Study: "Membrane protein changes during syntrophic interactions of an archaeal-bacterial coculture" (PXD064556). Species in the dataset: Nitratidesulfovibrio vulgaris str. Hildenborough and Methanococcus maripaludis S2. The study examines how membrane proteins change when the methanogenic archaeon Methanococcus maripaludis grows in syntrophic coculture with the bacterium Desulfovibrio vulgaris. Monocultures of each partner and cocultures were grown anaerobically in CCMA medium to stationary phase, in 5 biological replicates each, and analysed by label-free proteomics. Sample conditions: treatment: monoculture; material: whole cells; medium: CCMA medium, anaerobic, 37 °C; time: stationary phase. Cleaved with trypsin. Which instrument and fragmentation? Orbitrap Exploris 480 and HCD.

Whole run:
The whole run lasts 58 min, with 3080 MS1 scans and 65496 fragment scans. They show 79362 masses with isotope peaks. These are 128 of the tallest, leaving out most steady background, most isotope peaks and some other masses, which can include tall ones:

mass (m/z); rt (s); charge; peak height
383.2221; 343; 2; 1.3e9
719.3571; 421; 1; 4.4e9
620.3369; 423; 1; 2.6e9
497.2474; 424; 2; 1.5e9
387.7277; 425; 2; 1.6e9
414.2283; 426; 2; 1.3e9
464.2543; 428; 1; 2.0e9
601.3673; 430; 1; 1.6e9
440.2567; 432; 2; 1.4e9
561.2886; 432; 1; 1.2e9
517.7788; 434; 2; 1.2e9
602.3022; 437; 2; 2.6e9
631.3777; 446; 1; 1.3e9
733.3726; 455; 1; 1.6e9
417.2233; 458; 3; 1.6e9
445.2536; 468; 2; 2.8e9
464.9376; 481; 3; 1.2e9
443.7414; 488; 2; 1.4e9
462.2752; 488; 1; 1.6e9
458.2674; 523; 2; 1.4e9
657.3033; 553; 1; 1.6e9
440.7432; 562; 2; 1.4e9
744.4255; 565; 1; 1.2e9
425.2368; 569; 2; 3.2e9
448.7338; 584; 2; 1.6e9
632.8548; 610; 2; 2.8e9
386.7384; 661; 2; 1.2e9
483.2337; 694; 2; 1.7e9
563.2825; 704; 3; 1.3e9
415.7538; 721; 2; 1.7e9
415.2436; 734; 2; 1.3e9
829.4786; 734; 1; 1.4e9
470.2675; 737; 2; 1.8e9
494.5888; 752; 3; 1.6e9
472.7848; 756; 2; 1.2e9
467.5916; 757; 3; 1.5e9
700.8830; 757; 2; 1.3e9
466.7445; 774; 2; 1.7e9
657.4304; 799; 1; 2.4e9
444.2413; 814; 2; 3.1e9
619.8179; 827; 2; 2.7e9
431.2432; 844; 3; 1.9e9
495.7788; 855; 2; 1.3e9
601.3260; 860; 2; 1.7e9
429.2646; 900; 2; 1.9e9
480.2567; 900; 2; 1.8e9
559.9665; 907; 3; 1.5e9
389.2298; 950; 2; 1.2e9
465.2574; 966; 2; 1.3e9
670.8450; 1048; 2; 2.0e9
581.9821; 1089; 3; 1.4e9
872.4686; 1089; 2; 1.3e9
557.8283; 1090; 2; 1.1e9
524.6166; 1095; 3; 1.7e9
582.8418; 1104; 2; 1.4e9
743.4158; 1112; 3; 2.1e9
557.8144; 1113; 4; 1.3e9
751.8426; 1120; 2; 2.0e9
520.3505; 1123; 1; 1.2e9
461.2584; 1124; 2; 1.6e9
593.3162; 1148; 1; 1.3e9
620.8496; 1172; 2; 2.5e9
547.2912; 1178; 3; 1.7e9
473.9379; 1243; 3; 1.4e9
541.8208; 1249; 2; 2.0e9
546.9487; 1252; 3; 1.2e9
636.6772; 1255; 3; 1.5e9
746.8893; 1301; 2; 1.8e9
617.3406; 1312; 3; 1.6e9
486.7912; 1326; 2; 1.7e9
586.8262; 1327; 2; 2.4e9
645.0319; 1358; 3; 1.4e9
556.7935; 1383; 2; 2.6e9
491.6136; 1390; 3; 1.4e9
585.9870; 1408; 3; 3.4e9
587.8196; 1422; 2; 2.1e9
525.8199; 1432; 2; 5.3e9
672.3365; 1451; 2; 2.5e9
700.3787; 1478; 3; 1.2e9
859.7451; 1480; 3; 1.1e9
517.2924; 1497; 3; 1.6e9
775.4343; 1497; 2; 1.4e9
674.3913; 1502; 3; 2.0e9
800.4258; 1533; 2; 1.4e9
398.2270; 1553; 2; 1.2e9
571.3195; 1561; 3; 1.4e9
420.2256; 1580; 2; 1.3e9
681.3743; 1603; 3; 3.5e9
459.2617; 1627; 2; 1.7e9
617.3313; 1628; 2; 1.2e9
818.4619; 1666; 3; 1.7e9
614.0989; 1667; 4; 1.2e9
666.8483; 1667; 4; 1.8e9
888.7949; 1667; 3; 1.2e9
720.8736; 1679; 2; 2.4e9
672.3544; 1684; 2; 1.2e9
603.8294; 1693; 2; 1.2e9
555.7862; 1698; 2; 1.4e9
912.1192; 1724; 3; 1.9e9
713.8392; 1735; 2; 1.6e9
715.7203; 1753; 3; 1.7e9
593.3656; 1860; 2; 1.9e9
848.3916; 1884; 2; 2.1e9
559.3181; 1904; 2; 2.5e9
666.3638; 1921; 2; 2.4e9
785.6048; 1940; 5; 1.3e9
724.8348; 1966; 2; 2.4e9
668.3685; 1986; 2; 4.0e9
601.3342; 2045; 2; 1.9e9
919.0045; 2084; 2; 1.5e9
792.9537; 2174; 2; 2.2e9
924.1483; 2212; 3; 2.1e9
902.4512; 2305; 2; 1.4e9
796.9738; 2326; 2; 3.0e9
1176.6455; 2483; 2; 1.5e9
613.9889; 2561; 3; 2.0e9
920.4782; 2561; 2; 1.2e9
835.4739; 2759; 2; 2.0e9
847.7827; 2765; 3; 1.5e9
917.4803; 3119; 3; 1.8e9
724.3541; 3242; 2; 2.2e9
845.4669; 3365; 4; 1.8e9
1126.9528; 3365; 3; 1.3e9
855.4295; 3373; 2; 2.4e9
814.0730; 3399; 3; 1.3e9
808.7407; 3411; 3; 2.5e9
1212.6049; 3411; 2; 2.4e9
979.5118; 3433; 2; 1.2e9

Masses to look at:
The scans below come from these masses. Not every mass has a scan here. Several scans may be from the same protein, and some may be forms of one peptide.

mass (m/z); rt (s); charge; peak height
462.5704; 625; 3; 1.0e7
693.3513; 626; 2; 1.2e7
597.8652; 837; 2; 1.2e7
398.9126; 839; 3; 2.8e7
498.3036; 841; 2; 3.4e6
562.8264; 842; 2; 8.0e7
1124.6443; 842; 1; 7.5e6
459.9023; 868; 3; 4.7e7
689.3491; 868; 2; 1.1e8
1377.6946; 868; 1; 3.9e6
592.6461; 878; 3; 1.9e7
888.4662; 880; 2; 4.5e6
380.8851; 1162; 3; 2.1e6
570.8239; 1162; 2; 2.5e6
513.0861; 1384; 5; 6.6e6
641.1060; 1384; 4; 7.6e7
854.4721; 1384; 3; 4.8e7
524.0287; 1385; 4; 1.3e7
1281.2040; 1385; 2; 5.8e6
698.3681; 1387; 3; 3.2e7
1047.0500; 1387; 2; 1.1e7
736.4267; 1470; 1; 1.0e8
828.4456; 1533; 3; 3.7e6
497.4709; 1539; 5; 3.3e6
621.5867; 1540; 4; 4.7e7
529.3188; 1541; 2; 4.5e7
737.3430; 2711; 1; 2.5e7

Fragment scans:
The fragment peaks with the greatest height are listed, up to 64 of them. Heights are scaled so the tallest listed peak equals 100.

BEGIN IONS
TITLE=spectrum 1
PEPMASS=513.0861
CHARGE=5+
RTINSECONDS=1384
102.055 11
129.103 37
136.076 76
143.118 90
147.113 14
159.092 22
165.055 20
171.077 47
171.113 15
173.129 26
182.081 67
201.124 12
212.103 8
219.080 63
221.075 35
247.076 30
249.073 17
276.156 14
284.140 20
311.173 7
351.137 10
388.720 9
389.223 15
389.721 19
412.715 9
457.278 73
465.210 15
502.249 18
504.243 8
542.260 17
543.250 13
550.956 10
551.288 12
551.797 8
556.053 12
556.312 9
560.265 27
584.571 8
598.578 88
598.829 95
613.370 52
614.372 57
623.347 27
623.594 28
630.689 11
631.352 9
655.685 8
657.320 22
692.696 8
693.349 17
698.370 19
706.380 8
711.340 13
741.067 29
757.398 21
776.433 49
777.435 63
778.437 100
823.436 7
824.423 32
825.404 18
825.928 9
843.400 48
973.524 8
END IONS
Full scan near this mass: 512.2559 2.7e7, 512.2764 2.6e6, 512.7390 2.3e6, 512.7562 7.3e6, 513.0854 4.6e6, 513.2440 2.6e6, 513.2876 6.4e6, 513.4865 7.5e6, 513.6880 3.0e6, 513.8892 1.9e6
Best hit: AVGIKESLIHKIERNEIEPEEK
Chance of being right: 0.90
Matched peaks: imm E at 102.055; y1-H2O at 129.103; a2 at 143.118; y1 at 147.113; b2 at 171.113; y2 at 276.156; y4 at 502.249; y13³⁺ at 550.956; y13³⁺+i at 551.288; y11²⁺ at 693.349; y17³⁺ at 698.370; y18³⁺ at 741.067; y12²⁺ at 757.398; y13²⁺ at 825.928; y16-H2O²⁺ at 973.524

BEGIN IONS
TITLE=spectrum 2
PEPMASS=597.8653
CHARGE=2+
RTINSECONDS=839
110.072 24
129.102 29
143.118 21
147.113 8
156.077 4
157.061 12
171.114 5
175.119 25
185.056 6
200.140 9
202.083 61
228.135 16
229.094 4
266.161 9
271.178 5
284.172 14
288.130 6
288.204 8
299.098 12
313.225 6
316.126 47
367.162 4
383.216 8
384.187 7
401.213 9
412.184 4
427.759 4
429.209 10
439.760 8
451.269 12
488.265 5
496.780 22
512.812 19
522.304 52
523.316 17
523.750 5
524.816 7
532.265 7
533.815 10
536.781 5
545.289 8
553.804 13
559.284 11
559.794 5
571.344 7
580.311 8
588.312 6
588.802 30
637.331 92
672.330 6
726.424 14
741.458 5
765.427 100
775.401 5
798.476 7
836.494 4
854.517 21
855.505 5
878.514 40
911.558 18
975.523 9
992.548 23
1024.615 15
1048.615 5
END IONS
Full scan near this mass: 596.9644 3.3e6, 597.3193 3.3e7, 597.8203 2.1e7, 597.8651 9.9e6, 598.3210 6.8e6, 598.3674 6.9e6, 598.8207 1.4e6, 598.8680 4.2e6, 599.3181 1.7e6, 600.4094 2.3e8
Best hit: AVGIKESLIHK
Chance of being right: 0.99
Matched peaks: imm H at 110.072; y1-H2O at 129.102; a2 at 143.118; y1 at 147.113; b2 at 171.114; a3 at 200.140; b3 at 228.135; y2-H2O at 266.161; y2 at 284.172; y7²⁺ at 427.759; y9²⁺ at 512.812; b10²⁺ at 524.816; y6 at 726.424; b8 at 798.476; y7-H2O at 836.494; y7 at 854.517; b9 at 911.558; y9 at 1024.615; b10 at 1048.615
Probable second peptide in the scan: SNNLKDAYIR, 2+, precursor 597.32. Ions: y1 at 175.119; b2 at 202.083; y2 at 288.204; b3 at 316.126; b4 at 429.209; y3 at 451.269; y4 at 522.304; y5 at 637.331; b6 at 672.330; y6 at 765.427; y7 at 878.514

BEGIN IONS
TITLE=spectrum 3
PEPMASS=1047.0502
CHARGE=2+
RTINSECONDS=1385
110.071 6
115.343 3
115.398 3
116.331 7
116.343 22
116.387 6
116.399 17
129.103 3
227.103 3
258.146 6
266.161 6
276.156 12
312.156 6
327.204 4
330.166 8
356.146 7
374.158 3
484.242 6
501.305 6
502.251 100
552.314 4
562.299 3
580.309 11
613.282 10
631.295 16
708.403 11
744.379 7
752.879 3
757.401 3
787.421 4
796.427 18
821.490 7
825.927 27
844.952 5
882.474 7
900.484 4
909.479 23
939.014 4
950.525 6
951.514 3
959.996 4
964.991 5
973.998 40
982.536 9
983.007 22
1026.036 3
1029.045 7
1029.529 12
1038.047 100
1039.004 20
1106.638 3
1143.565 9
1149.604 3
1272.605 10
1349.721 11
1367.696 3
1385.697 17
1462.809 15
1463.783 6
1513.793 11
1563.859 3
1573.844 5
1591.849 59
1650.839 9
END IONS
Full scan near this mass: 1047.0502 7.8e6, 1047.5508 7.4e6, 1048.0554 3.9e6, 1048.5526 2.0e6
Against scan 1, the neutral mass is about 468.31 Da lighter. The peaks in common include that scan's y2, y4, y12²⁺ and y13²⁺.
Best hit: ESLIHKIERNEIEPEEK
Chance of being right: 0.99
Matched peaks: imm H at 110.071; y1-H2O at 129.103; internal EP at 227.103; y2-H2O at 258.146; internal HK at 266.161; y2 at 276.156; b3-H2O at 312.156; b3 at 330.166; internal EPE at 356.146; y4-H2O at 484.242; y4 at 502.251; a5 at 552.314; b5-H2O at 562.299; b5 at 580.309; y5-H2O at 613.282; y5 at 631.295; b6 at 708.403; y6 at 744.379; y12²⁺ at 757.401; b13-H2O²⁺ at 787.421; b13²⁺ at 796.427; b7 at 821.490; y13²⁺ at 825.927; b14²⁺ at 844.952; y14²⁺ at 882.474; b15²⁺ at 909.479; y15²⁺ at 939.014; b8 at 950.525; b16-H2O²⁺ at 964.991; b16²⁺ at 973.998; y16²⁺ at 982.536; precursor-H2O²⁺ at 1038.047; b9 at 1106.638; y9 at 1143.565; y10 at 1272.605; b11 at 1349.721; y11-H2O at 1367.696; y11 at 1385.697; b12 at 1462.809; y12 at 1513.793; a13 at 1563.859; b13-H2O at 1573.844; b13 at 1591.849; y13 at 1650.839

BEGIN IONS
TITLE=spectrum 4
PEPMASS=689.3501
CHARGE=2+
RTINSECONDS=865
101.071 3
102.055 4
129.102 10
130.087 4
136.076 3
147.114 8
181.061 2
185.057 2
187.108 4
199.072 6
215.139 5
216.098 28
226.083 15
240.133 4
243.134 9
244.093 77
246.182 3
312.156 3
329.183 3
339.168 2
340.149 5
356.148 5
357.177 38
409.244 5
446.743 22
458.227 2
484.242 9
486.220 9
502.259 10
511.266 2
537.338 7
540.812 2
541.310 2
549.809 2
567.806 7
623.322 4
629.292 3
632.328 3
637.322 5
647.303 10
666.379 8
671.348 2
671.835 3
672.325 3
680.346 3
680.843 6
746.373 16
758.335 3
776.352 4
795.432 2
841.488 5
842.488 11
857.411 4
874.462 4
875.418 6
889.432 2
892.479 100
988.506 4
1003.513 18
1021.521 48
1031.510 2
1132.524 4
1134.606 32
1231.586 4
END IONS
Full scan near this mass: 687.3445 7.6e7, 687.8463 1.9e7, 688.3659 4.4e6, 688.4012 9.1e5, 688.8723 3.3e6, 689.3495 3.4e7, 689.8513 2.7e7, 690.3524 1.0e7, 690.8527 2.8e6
Best hit: NEIEPEEKYVK
Chance of being right: 0.99
Matched peaks: imm E at 102.055; y1-H2O at 129.102; y1-NH3 at 130.087; imm Y at 136.076; y1 at 147.114; internal EI-CO at 215.139; a2 at 216.098; b2-H2O at 226.083; internal EI at 243.134; b2 at 244.093; y2 at 246.182; a3 at 329.183; b3-H2O at 339.168; b3-NH3 at 340.149; internal EPE at 356.148; b3 at 357.177; y3 at 409.244; y7²⁺ at 446.743; a4 at 458.227; internal PEEK at 484.242; b4 at 486.220; y8-H2O²⁺ at 502.259; y8²⁺ at 511.266; y4 at 537.338; y9²⁺ at 567.806; y10-H2O²⁺ at 623.322; y10²⁺ at 632.328; internal PEEKY at 647.303; y5 at 666.379; precursor-H2O²⁺ at 680.346; internal PEEKYV at 746.373; y6 at 795.432; y7-H2O at 874.462; y7 at 892.479; y8-H2O at 1003.513; y8 at 1021.521; b9 at 1132.524; y9 at 1134.606; b10 at 1231.586

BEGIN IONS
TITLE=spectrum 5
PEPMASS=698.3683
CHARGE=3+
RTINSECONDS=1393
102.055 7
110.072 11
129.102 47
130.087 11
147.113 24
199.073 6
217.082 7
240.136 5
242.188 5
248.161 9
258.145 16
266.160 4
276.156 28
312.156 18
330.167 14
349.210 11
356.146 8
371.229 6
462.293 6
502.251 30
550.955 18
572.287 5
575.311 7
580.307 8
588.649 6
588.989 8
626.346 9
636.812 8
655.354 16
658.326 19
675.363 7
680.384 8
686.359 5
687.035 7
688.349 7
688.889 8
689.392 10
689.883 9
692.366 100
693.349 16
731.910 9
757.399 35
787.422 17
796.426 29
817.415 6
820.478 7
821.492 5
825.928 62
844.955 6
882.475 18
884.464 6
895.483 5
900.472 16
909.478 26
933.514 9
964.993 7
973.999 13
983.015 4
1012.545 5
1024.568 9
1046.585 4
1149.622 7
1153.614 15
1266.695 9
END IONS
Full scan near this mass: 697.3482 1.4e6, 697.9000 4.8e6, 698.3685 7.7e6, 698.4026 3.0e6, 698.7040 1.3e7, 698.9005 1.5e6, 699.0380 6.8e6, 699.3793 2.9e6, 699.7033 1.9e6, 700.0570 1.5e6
Same neutral mass as scan 3, in a different charge state and at about the same time. Recurring here: that scan's b14²⁺, b15²⁺, b16²⁺, y2, y4, y12²⁺, y13²⁺ and y14²⁺.
Best hit: ESLIHKIERNEIEPEEK
Chance of being right: 0.99
Matched peaks: a1 at 102.055; imm H at 110.072; y1-H2O at 129.102; y1-NH3 at 130.087; y1 at 147.113; b2-H2O at 199.073; b2 at 217.082; internal KI at 242.188; y2-H2O at 258.145; internal HK at 266.160; y2 at 276.156; b3-H2O at 312.156; b3 at 330.167; internal EPE at 356.146; internal KIE at 371.229; y4 at 502.251; y9²⁺ at 572.287; b5 at 580.307; y14³⁺ at 588.649; y14³⁺+i at 588.989; y15³⁺ at 626.346; y10²⁺ at 636.812; y16³⁺ at 655.354; b11²⁺ at 675.363; precursor-H2O³⁺ at 692.366; y11²⁺ at 693.349; b12²⁺ at 731.910; y12²⁺ at 757.399; b13-H2O²⁺ at 787.422; b13²⁺ at 796.426; y13-NH3²⁺ at 817.415; b7 at 821.492; y13²⁺ at 825.928; b14²⁺ at 844.955; y14²⁺ at 882.475; b15-H2O²⁺ at 900.472; b15²⁺ at 909.478; b8-NH3 at 933.514; b16-H2O²⁺ at 964.993; b16²⁺ at 973.999

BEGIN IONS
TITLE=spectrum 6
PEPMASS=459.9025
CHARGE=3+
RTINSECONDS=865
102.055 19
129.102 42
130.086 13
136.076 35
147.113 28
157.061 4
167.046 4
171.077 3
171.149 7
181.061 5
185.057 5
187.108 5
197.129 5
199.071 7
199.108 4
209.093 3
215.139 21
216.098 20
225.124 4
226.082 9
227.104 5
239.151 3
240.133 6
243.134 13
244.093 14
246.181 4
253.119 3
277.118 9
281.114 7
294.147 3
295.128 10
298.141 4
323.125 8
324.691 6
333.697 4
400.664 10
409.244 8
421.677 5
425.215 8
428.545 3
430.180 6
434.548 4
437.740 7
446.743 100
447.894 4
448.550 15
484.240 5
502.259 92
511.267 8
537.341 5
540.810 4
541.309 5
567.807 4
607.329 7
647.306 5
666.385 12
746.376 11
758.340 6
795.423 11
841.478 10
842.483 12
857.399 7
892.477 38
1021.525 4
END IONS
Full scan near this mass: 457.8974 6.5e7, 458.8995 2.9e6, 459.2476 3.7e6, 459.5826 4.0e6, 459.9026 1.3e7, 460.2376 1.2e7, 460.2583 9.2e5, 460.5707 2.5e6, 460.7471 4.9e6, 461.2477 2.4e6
Same neutral mass as scan 4, in a different charge state and at about the same time. Shared peaks include that scan's y4, y5, y6, y7, y7²⁺, y8, y8²⁺ and y9²⁺.
Best hit: NEIEPEEKYVK
Chance of being right: 0.99
Matched peaks: imm E at 102.055; y1-H2O at 129.102; y1-NH3 at 130.086; imm Y at 136.076; y1 at 147.113; internal EP-CO at 199.108; internal EP-H2O at 209.093; internal EI-CO at 215.139; a2 at 216.098; internal EI-H2O at 225.124; b2-H2O at 226.082; internal EP at 227.104; internal EI at 243.134; b2 at 244.093; y2 at 246.181; y5-H2O²⁺ at 324.691; y5²⁺ at 333.697; y3 at 409.244; y7-H2O²⁺ at 437.740; y7²⁺ at 446.743; internal PEEK at 484.240; y8-H2O²⁺ at 502.259; y8²⁺ at 511.267; y4 at 537.341; y9²⁺ at 567.807; internal PEEKY at 647.306; y5 at 666.385; internal PEEKYV at 746.376; y6 at 795.423; y7 at 892.477; y8 at 1021.525

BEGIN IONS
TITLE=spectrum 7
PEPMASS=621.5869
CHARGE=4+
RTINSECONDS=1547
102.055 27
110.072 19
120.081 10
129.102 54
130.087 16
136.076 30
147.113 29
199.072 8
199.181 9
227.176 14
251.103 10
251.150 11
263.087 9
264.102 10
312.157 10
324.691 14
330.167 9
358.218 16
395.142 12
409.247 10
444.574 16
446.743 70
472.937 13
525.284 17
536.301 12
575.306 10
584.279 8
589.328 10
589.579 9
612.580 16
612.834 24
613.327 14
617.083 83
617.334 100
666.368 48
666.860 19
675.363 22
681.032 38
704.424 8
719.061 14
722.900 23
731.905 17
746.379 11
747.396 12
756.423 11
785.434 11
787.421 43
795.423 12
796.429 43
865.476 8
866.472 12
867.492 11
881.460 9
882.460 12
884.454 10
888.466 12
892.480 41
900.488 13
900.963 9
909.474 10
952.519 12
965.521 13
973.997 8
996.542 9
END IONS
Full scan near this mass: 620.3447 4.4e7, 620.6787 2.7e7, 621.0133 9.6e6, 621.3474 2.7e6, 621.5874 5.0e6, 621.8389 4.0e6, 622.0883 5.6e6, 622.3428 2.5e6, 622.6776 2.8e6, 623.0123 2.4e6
Relative to scan 3, this peptide measures about 390.23 Da heavier. The peaks in common include that scan's b3, b13²⁺, b15²⁺ and b16²⁺. Shifted by that mass, divided by the ion's charge: scan 3's y4 to 892.480 (y7 here), y12²⁺ to 952.519 (y15²⁺ here).
Best hit: ESLIHKIERNEIEPEEKYVK
Chance of being right: 0.99
Matched peaks: a1 at 102.055; imm H at 110.072; y1-H2O at 129.102; y1-NH3 at 130.087; imm Y at 136.076; y1 at 147.113; b2-H2O at 199.072; internal LI-CO at 199.181; internal LI at 227.176; internal IH at 251.150; b3-H2O at 312.157; y5-H2O²⁺ at 324.691; b3 at 330.167; y3 at 409.247; y7²⁺ at 446.743; y19⁴⁺ at 589.328; y19⁴⁺+i at 589.579; precursor-H2O⁴⁺ at 617.083; precursor-NH3⁴⁺ at 617.334; b11-H2O²⁺ at 666.368; b11-NH3²⁺ at 666.860; b11²⁺ at 675.363; y16³⁺ at 681.032; b12-H2O²⁺ at 722.900; b12²⁺ at 731.905; internal PEEKYV at 746.379; y18³⁺ at 756.423; y19³⁺ at 785.434; b13-H2O²⁺ at 787.421; y6 at 795.423; b13²⁺ at 796.429; y14²⁺ at 888.466; y7 at 892.480; b15-NH3²⁺ at 900.963; b15²⁺ at 909.474; y15²⁺ at 952.519; b16²⁺ at 973.997

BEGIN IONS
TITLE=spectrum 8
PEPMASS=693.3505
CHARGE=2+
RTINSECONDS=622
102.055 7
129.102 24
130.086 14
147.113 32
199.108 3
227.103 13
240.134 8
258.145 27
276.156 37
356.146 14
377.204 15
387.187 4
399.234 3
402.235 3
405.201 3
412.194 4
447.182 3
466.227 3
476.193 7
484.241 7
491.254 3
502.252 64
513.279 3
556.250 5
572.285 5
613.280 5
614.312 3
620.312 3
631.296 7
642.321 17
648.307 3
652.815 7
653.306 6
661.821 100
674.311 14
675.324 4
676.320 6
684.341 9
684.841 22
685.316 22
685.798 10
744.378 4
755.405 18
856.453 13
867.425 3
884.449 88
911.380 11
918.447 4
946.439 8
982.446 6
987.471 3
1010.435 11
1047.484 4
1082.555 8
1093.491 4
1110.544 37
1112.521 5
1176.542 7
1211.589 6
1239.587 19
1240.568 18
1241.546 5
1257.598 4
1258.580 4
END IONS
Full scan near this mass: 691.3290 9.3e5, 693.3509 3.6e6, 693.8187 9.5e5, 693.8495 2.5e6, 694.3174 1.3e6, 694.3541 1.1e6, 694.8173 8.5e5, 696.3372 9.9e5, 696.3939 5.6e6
Relative to scan 5, the neutral mass is about 707.40 Da lighter. Shared peaks include that scan's y1, y2, y4 and y9²⁺. Moved by the same mass, divided by the ion's charge: scan 5's b14²⁺ to 491.254 (b8²⁺ here).
Best hit: IERNEIEPEEK
Chance of being right: 0.99
Matched peaks: imm E at 102.055; y1-H2O at 129.102; y1-NH3 at 130.086; y1 at 147.113; internal EP-CO at 199.108; internal EP at 227.103; y2-H2O at 258.145; y2 at 276.156; internal EPE at 356.146; y3-H2O at 387.187; b3 at 399.234; y3 at 405.201; y4-H2O at 484.241; b8²⁺ at 491.254; y4 at 502.252; b4 at 513.279; y9²⁺ at 572.285; y5-H2O at 613.280; y5 at 631.296; b5 at 642.321; precursor-H2O²⁺ at 684.341; precursor-NH3²⁺ at 684.841; y6 at 744.378; b6 at 755.405; a7 at 856.453; b7-NH3 at 867.425; b7 at 884.449; y8 at 987.471; a9 at 1082.555; b9 at 1110.544; a10 at 1211.589; b10 at 1239.587

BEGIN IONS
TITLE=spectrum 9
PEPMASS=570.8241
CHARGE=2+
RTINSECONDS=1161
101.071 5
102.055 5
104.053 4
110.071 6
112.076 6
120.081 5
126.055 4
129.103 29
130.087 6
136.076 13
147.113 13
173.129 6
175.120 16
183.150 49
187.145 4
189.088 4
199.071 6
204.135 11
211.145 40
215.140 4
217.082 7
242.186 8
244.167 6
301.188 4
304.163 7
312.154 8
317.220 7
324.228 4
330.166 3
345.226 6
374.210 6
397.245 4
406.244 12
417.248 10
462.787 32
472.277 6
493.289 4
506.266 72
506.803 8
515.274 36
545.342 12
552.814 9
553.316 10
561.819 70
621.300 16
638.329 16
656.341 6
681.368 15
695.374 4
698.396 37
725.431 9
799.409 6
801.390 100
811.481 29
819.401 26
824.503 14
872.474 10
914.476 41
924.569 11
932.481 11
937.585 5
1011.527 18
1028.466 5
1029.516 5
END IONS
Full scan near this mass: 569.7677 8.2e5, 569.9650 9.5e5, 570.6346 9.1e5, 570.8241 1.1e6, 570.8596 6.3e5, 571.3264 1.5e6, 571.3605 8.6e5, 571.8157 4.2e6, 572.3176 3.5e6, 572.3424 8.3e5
Compared with scan 5, the neutral mass is about 952.45 Da lighter. Shared peaks include that scan's b2 and b3. Moved by the same mass, divided by the ion's charge: scan 5's y14²⁺ to 406.244 (y6²⁺ here).
Best hit: ESLIH[Oxidation]KIER
Chance of being right: 0.90
Matched peaks: a1 at 102.055; imm H at 110.071; y1 at 175.120; a2 at 189.088; b2-H2O at 199.071; b2 at 217.082; y2 at 304.163; b3-H2O at 312.154; b3 at 330.166; y6²⁺ at 406.244; y3 at 417.248; y7²⁺ at 462.787; y4 at 545.342; precursor-H2O²⁺ at 561.819; y5-NH3 at 681.368; y5 at 698.396; y6 at 811.481; y7 at 924.569

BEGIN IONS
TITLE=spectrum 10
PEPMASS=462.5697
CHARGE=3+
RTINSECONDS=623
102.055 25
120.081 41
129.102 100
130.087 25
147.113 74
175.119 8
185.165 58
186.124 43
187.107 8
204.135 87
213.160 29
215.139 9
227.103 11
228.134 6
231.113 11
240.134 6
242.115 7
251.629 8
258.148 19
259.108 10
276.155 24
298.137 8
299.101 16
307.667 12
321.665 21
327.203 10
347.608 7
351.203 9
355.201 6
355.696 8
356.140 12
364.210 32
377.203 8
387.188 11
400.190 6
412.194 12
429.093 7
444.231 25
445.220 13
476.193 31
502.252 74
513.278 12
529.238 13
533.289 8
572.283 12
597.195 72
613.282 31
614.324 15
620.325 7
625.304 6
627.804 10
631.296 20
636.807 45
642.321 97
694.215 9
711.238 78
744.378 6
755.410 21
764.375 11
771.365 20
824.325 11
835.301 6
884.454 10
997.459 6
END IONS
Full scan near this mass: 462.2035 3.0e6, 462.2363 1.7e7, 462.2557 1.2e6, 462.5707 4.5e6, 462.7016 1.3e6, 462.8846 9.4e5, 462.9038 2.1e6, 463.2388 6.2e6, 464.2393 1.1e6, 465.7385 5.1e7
Same neutral mass as scan 8, in a different charge state and at about the same time. The peaks in common include that scan's b6, b7, y1, y2, y4, y5, y6 and y9²⁺.
Best hit: IERNEIEPEEK
Chance of being right: 0.99
Matched peaks: imm E at 102.055; y1-H2O at 129.102; y1-NH3 at 130.087; y1 at 147.113; a2 at 215.139; y4²⁺ at 251.629; y2-H2O at 258.148; y2 at 276.155; b5²⁺ at 321.665; y3-H2O at 387.188; y4 at 502.252; b4 at 513.278; internal ERNE at 529.238; y9²⁺ at 572.283; y5-H2O at 613.282; a5 at 614.324; y10-H2O²⁺ at 627.804; y5 at 631.296; y10²⁺ at 636.807; b5 at 642.321; y6 at 744.378; b6 at 755.410; b7 at 884.454
Probable second peptide in the scan: RGM[Oxidation]DFGSSGVTEK, 3+, precursor 462.88. Ions: y3 at 377.203; b4 at 476.193; y6 at 620.325; y8 at 764.375

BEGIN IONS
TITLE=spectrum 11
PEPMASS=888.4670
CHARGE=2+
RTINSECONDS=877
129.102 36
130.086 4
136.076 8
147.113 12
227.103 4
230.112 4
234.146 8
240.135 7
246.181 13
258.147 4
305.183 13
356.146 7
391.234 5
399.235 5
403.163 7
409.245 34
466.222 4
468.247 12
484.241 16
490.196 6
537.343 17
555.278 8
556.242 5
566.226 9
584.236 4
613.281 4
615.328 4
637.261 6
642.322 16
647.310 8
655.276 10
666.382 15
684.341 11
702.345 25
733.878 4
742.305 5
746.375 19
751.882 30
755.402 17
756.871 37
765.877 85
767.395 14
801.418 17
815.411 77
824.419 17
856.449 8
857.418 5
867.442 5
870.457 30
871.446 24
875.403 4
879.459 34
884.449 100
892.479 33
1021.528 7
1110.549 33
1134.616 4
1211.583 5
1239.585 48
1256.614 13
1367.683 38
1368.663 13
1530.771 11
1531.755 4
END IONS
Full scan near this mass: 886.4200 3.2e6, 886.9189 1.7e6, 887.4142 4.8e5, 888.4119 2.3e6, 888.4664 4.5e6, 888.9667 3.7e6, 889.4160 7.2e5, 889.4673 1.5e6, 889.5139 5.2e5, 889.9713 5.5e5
Against scan 10, this peptide measures about 390.23 Da heavier. Shared peaks include that scan's b5, b6, b7 and y1. Moved by the same mass, divided by the ion's charge: scan 10's y2 to 666.382 (y5 here), y4 to 892.479 (y7 here), y5 to 1021.528 (y8 here), y6 to 1134.616 (y9 here), y9²⁺ to 767.395 (y12²⁺ here).
Best hit: IERNEIEPEEKYVK
Chance of being right: 0.99
Matched peaks: y1-H2O at 129.102; y1-NH3 at 130.086; imm Y at 136.076; y1 at 147.113; internal EP at 227.103; internal EK-H2O at 240.135; y2 at 246.181; internal EK at 258.147; internal EPE at 356.146; y3-H2O at 391.234; b3 at 399.235; y3 at 409.245; internal PEEK at 484.241; y4 at 537.343; b5 at 642.322; y5 at 666.382; b11²⁺ at 684.341; internal PEEKYV at 746.375; b6 at 755.402; b12-H2O²⁺ at 756.871; b12²⁺ at 765.877; y12²⁺ at 767.395; b13²⁺ at 815.411; a7 at 856.449; precursor-H2O²⁺ at 879.459; b7 at 884.449; y7 at 892.479; y8 at 1021.528; b9 at 1110.549; y9 at 1134.616; b10 at 1239.585; b11 at 1367.683

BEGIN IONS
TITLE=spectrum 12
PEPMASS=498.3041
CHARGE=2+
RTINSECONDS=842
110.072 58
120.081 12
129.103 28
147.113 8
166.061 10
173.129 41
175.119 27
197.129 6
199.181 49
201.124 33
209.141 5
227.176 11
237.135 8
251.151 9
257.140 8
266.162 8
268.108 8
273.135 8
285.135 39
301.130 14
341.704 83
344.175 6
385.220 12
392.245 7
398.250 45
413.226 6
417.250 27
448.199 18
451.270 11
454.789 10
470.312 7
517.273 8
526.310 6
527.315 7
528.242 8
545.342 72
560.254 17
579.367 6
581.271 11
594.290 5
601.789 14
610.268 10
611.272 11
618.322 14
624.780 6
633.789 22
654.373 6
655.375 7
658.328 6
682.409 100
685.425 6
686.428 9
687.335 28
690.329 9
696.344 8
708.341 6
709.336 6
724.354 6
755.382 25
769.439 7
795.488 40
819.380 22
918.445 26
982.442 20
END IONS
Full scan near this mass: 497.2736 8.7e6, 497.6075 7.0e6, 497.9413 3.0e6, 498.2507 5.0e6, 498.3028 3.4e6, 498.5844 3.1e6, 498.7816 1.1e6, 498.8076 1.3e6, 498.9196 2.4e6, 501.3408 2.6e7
Relative to scan 9, the neutral mass is about 145.04 Da lighter. Recurring here: scan 9's y1, y3 and y4.
Best hit: SLIHKIER
Chance of being right: 0.99
Matched peaks: imm H at 110.072; a2 at 173.129; y1 at 175.119; internal LI-CO at 199.181; b2 at 201.124; internal LI at 227.176; internal IH at 251.151; internal HK at 266.162; y5²⁺ at 341.704; y6²⁺ at 398.250; y3 at 417.250; b4 at 451.270; y7²⁺ at 454.789; y4 at 545.342; b5 at 579.367; y5 at 682.409; y6 at 795.488

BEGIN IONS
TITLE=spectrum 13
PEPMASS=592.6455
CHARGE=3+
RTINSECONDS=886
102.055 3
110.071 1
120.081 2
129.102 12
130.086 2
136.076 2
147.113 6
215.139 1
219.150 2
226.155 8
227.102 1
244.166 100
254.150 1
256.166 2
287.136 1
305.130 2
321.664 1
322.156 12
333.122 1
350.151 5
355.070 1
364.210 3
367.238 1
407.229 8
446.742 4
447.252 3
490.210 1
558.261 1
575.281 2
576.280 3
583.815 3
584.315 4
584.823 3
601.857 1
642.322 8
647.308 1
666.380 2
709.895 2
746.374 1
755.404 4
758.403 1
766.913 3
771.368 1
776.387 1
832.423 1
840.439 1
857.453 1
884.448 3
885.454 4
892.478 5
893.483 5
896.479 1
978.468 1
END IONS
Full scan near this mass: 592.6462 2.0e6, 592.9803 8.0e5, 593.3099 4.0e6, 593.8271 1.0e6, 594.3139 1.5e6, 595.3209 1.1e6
The same neutral mass as scan 11, at another charge and at about the same time. Recurring here: that scan's b5, b6, b7, y1, y5 and y7.
Best hit: IERNEIEPEEKYVK
Chance of being right: 0.90
Matched peaks: imm E at 102.055; y1-H2O at 129.102; y1-NH3 at 130.086; imm Y at 136.076; y1 at 147.113; a2 at 215.139; b5²⁺ at 321.664; y7²⁺ at 446.742; b5 at 642.322; y5 at 666.380; b6 at 755.404; b7 at 884.448; y7 at 892.478; y7+i at 893.483

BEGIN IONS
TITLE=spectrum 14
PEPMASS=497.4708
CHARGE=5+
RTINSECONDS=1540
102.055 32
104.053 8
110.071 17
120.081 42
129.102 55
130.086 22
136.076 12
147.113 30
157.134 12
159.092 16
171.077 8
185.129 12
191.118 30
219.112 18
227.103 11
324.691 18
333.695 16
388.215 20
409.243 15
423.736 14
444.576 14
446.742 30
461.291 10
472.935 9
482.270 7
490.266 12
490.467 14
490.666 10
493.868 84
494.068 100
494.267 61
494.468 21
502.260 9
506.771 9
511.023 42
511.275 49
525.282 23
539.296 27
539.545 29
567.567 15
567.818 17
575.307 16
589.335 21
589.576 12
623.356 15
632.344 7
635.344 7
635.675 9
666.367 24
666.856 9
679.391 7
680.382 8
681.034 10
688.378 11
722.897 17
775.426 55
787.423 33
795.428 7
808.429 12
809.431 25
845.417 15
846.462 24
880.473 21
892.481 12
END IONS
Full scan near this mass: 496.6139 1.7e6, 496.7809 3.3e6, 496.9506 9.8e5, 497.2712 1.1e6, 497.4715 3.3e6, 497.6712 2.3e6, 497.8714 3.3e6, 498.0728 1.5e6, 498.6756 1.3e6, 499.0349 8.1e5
The same neutral mass as scan 7, in a different charge state and at about the same time. Recurring here: that scan's y1, y3, y6, y7, y7²⁺ and y16³⁺.
Best hit: ESLIHKIERNEIEPEEKYVK
Chance of being right: 0.90
Matched peaks: a1 at 102.055; imm H at 110.071; y1-H2O at 129.102; y1-NH3 at 130.086; imm Y at 136.076; y1 at 147.113; y5-H2O²⁺ at 324.691; y5²⁺ at 333.695; y3 at 409.243; y7²⁺ at 446.742; precursor-H2O⁵⁺ at 493.868; precursor-NH3⁵⁺ at 494.068; precursor-NH3⁵⁺+i at 494.267; precursor-NH3⁵⁺+2i at 494.468; y8-H2O²⁺ at 502.260; y15³⁺ at 635.344; y15³⁺+i at 635.675; b11-H2O²⁺ at 666.367; b11-NH3²⁺ at 666.856; y16³⁺ at 681.034; b12-H2O²⁺ at 722.897; b13-H2O²⁺ at 787.423; y6 at 795.428; y7 at 892.481

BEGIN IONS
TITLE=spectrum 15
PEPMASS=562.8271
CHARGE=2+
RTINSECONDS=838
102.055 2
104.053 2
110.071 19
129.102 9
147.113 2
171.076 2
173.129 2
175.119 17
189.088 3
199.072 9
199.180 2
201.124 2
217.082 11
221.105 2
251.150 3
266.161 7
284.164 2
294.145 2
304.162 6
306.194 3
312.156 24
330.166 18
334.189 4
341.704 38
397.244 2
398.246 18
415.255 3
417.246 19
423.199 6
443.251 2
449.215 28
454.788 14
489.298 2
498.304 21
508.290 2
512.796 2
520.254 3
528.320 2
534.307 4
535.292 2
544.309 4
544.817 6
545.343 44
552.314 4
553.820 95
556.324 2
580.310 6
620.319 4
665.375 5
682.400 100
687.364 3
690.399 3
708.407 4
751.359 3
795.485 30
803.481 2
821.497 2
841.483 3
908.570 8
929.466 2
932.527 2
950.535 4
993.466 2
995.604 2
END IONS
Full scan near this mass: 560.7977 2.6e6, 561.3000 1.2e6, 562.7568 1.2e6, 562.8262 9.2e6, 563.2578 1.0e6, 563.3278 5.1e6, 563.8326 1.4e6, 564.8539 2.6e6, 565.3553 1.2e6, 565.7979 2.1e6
Compared with scan 9, this peptide measures about 15.99 Da lighter. Shared peaks include that scan's b2, b3, y1, y2, y3 and y4. Moved by the same mass, divided by the ion's charge: that scan's y5 to 682.400, y6 to 795.485, y6²⁺ to 398.246, y7 to 908.570, y7²⁺ to 454.788.
Best hit: ESLIHKIER
Chance of being right: 0.99
Matched peaks: a1 at 102.055; imm H at 110.071; internal SL-CO at 173.129; y1 at 175.119; a2 at 189.088; b2-H2O at 199.072; internal SL at 201.124; b2 at 217.082; internal IH at 251.150; internal HK at 266.161; y2 at 304.162; b3-H2O at 312.156; b3 at 330.166; y5²⁺ at 341.704; y6²⁺ at 398.246; a4 at 415.255; y3 at 417.246; b4 at 443.251; y7²⁺ at 454.788; y8-H2O²⁺ at 489.298; y8²⁺ at 498.304; internal HKIE at 508.290; y4-NH3 at 528.320; y4 at 545.343; a5 at 552.314; precursor-H2O²⁺ at 553.820; b5 at 580.310; y5-NH3 at 665.375; y5 at 682.400; b6-H2O at 690.399; b6 at 708.407; y6 at 795.485; b7-H2O at 803.481; b7 at 821.497; y7 at 908.570; b8-H2O at 932.527; b8 at 950.535; y8 at 995.604

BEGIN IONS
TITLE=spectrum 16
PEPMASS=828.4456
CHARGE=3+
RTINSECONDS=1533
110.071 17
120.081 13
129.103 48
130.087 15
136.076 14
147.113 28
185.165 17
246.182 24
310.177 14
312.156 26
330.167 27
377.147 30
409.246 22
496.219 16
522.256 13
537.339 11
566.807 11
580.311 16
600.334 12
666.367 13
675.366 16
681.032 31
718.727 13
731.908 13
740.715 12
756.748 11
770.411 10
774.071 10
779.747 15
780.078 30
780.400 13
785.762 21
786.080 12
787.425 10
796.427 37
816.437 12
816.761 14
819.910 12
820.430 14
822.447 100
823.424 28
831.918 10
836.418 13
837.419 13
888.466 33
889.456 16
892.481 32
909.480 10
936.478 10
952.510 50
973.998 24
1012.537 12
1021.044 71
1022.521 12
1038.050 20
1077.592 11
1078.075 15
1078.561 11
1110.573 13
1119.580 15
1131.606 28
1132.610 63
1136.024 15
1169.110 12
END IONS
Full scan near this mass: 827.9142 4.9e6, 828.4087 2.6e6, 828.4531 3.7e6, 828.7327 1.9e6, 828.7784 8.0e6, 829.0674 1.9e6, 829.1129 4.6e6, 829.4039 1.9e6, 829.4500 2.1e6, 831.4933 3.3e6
Same neutral mass as scan 14, at another charge and at about the same time. Recurring here: scan 14's y1, y3 and y7.
Best hit: ESLIHKIERNEIEPEEKYVK
Chance of being right: 0.99
Matched peaks: imm H at 110.071; y1-H2O at 129.103; y1-NH3 at 130.087; imm Y at 136.076; y1 at 147.113; y2 at 246.182; b3-H2O at 312.156; b3 at 330.167; y3 at 409.246; y4 at 537.339; b5 at 580.311; b11-H2O²⁺ at 666.367; b11²⁺ at 675.366; y17³⁺ at 718.727; b12²⁺ at 731.908; b13-H2O²⁺ at 787.425; b13²⁺ at 796.427; precursor-H2O³⁺ at 822.447; y13²⁺ at 831.918; y14²⁺ at 888.466; y7 at 892.481; b15²⁺ at 909.480; y15²⁺ at 952.510; b16²⁺ at 973.998; y16-NH3²⁺ at 1012.537; y16²⁺ at 1021.044; b17²⁺ at 1038.050; y17²⁺ at 1077.592; b18-H2O²⁺ at 1110.573; b18²⁺ at 1119.580; b19²⁺ at 1169.110
Probable second peptide in the scan: FDNFPVVGEKPDYK, 2+, precursor 827.91. Ions: y2 at 310.177; b3 at 377.147; y4 at 522.256; y7 at 836.418; y10 at 1131.606

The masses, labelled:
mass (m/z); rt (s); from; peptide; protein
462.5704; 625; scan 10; IERNEIEPEEK; Conserved hypothetical archaeal protein (Q6LWR1)
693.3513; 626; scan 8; IERNEIEPEEK; Conserved hypothetical archaeal protein (Q6LWR1)
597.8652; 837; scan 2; AVGIKESLIHK; Conserved hypothetical archaeal protein (Q6LWR1)
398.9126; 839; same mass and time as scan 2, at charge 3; AVGIKESLIHK; Conserved hypothetical archaeal protein (Q6LWR1)
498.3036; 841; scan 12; SLIHKIER; Conserved hypothetical archaeal protein (Q6LWR1)
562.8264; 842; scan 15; ESLIHKIER; Conserved hypothetical archaeal protein (Q6LWR1)
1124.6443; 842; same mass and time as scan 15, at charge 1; ESLIHKIER; Conserved hypothetical archaeal protein (Q6LWR1)
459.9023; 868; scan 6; NEIEPEEKYVK; Conserved hypothetical archaeal protein (Q6LWR1)
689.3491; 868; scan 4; NEIEPEEKYVK; Conserved hypothetical archaeal protein (Q6LWR1)
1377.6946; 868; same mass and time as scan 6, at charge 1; NEIEPEEKYVK; Conserved hypothetical archaeal protein (Q6LWR1)
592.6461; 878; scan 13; IERNEIEPEEKYVK; Conserved hypothetical archaeal protein (Q6LWR1)
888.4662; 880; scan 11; IERNEIEPEEKYVK; Conserved hypothetical archaeal protein (Q6LWR1)
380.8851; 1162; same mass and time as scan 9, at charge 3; ESLIH[Oxidation]KIER; Conserved hypothetical archaeal protein (Q6LWR1)
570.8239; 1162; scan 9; ESLIH[Oxidation]KIER; Conserved hypothetical archaeal protein (Q6LWR1)
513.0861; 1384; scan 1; AVGIKESLIHKIERNEIEPEEK; Conserved hypothetical archaeal protein (Q6LWR1)
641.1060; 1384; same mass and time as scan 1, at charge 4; AVGIKESLIHKIERNEIEPEEK; Conserved hypothetical archaeal protein (Q6LWR1)
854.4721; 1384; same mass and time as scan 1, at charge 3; AVGIKESLIHKIERNEIEPEEK; Conserved hypothetical archaeal protein (Q6LWR1)
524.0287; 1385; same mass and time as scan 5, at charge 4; ESLIHKIERNEIEPEEK; Conserved hypothetical archaeal protein (Q6LWR1)
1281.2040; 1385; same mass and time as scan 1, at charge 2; AVGIKESLIHKIERNEIEPEEK; Conserved hypothetical archaeal protein (Q6LWR1)
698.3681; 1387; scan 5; ESLIHKIERNEIEPEEK; Conserved hypothetical archaeal protein (Q6LWR1)
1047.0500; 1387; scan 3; ESLIHKIERNEIEPEEK; Conserved hypothetical archaeal protein (Q6LWR1)
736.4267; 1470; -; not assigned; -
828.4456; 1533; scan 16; ESLIHKIERNEIEPEEKYVK; Conserved hypothetical archaeal protein (Q6LWR1)
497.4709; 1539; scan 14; ESLIHKIERNEIEPEEKYVK; Conserved hypothetical archaeal protein (Q6LWR1)
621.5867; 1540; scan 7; ESLIHKIERNEIEPEEKYVK; Conserved hypothetical archaeal protein (Q6LWR1)
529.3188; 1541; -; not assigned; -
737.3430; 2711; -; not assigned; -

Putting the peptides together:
- Scans 1, 2, 3, 4, 5, 6, 7, 8, 9, 10, 11, 12, 13, 14, 15 and 16: 9 peptides of Conserved hypothetical archaeal protein (MMP1646, Q6LWR1). These scans cover residues 95-119 of its 158 residues.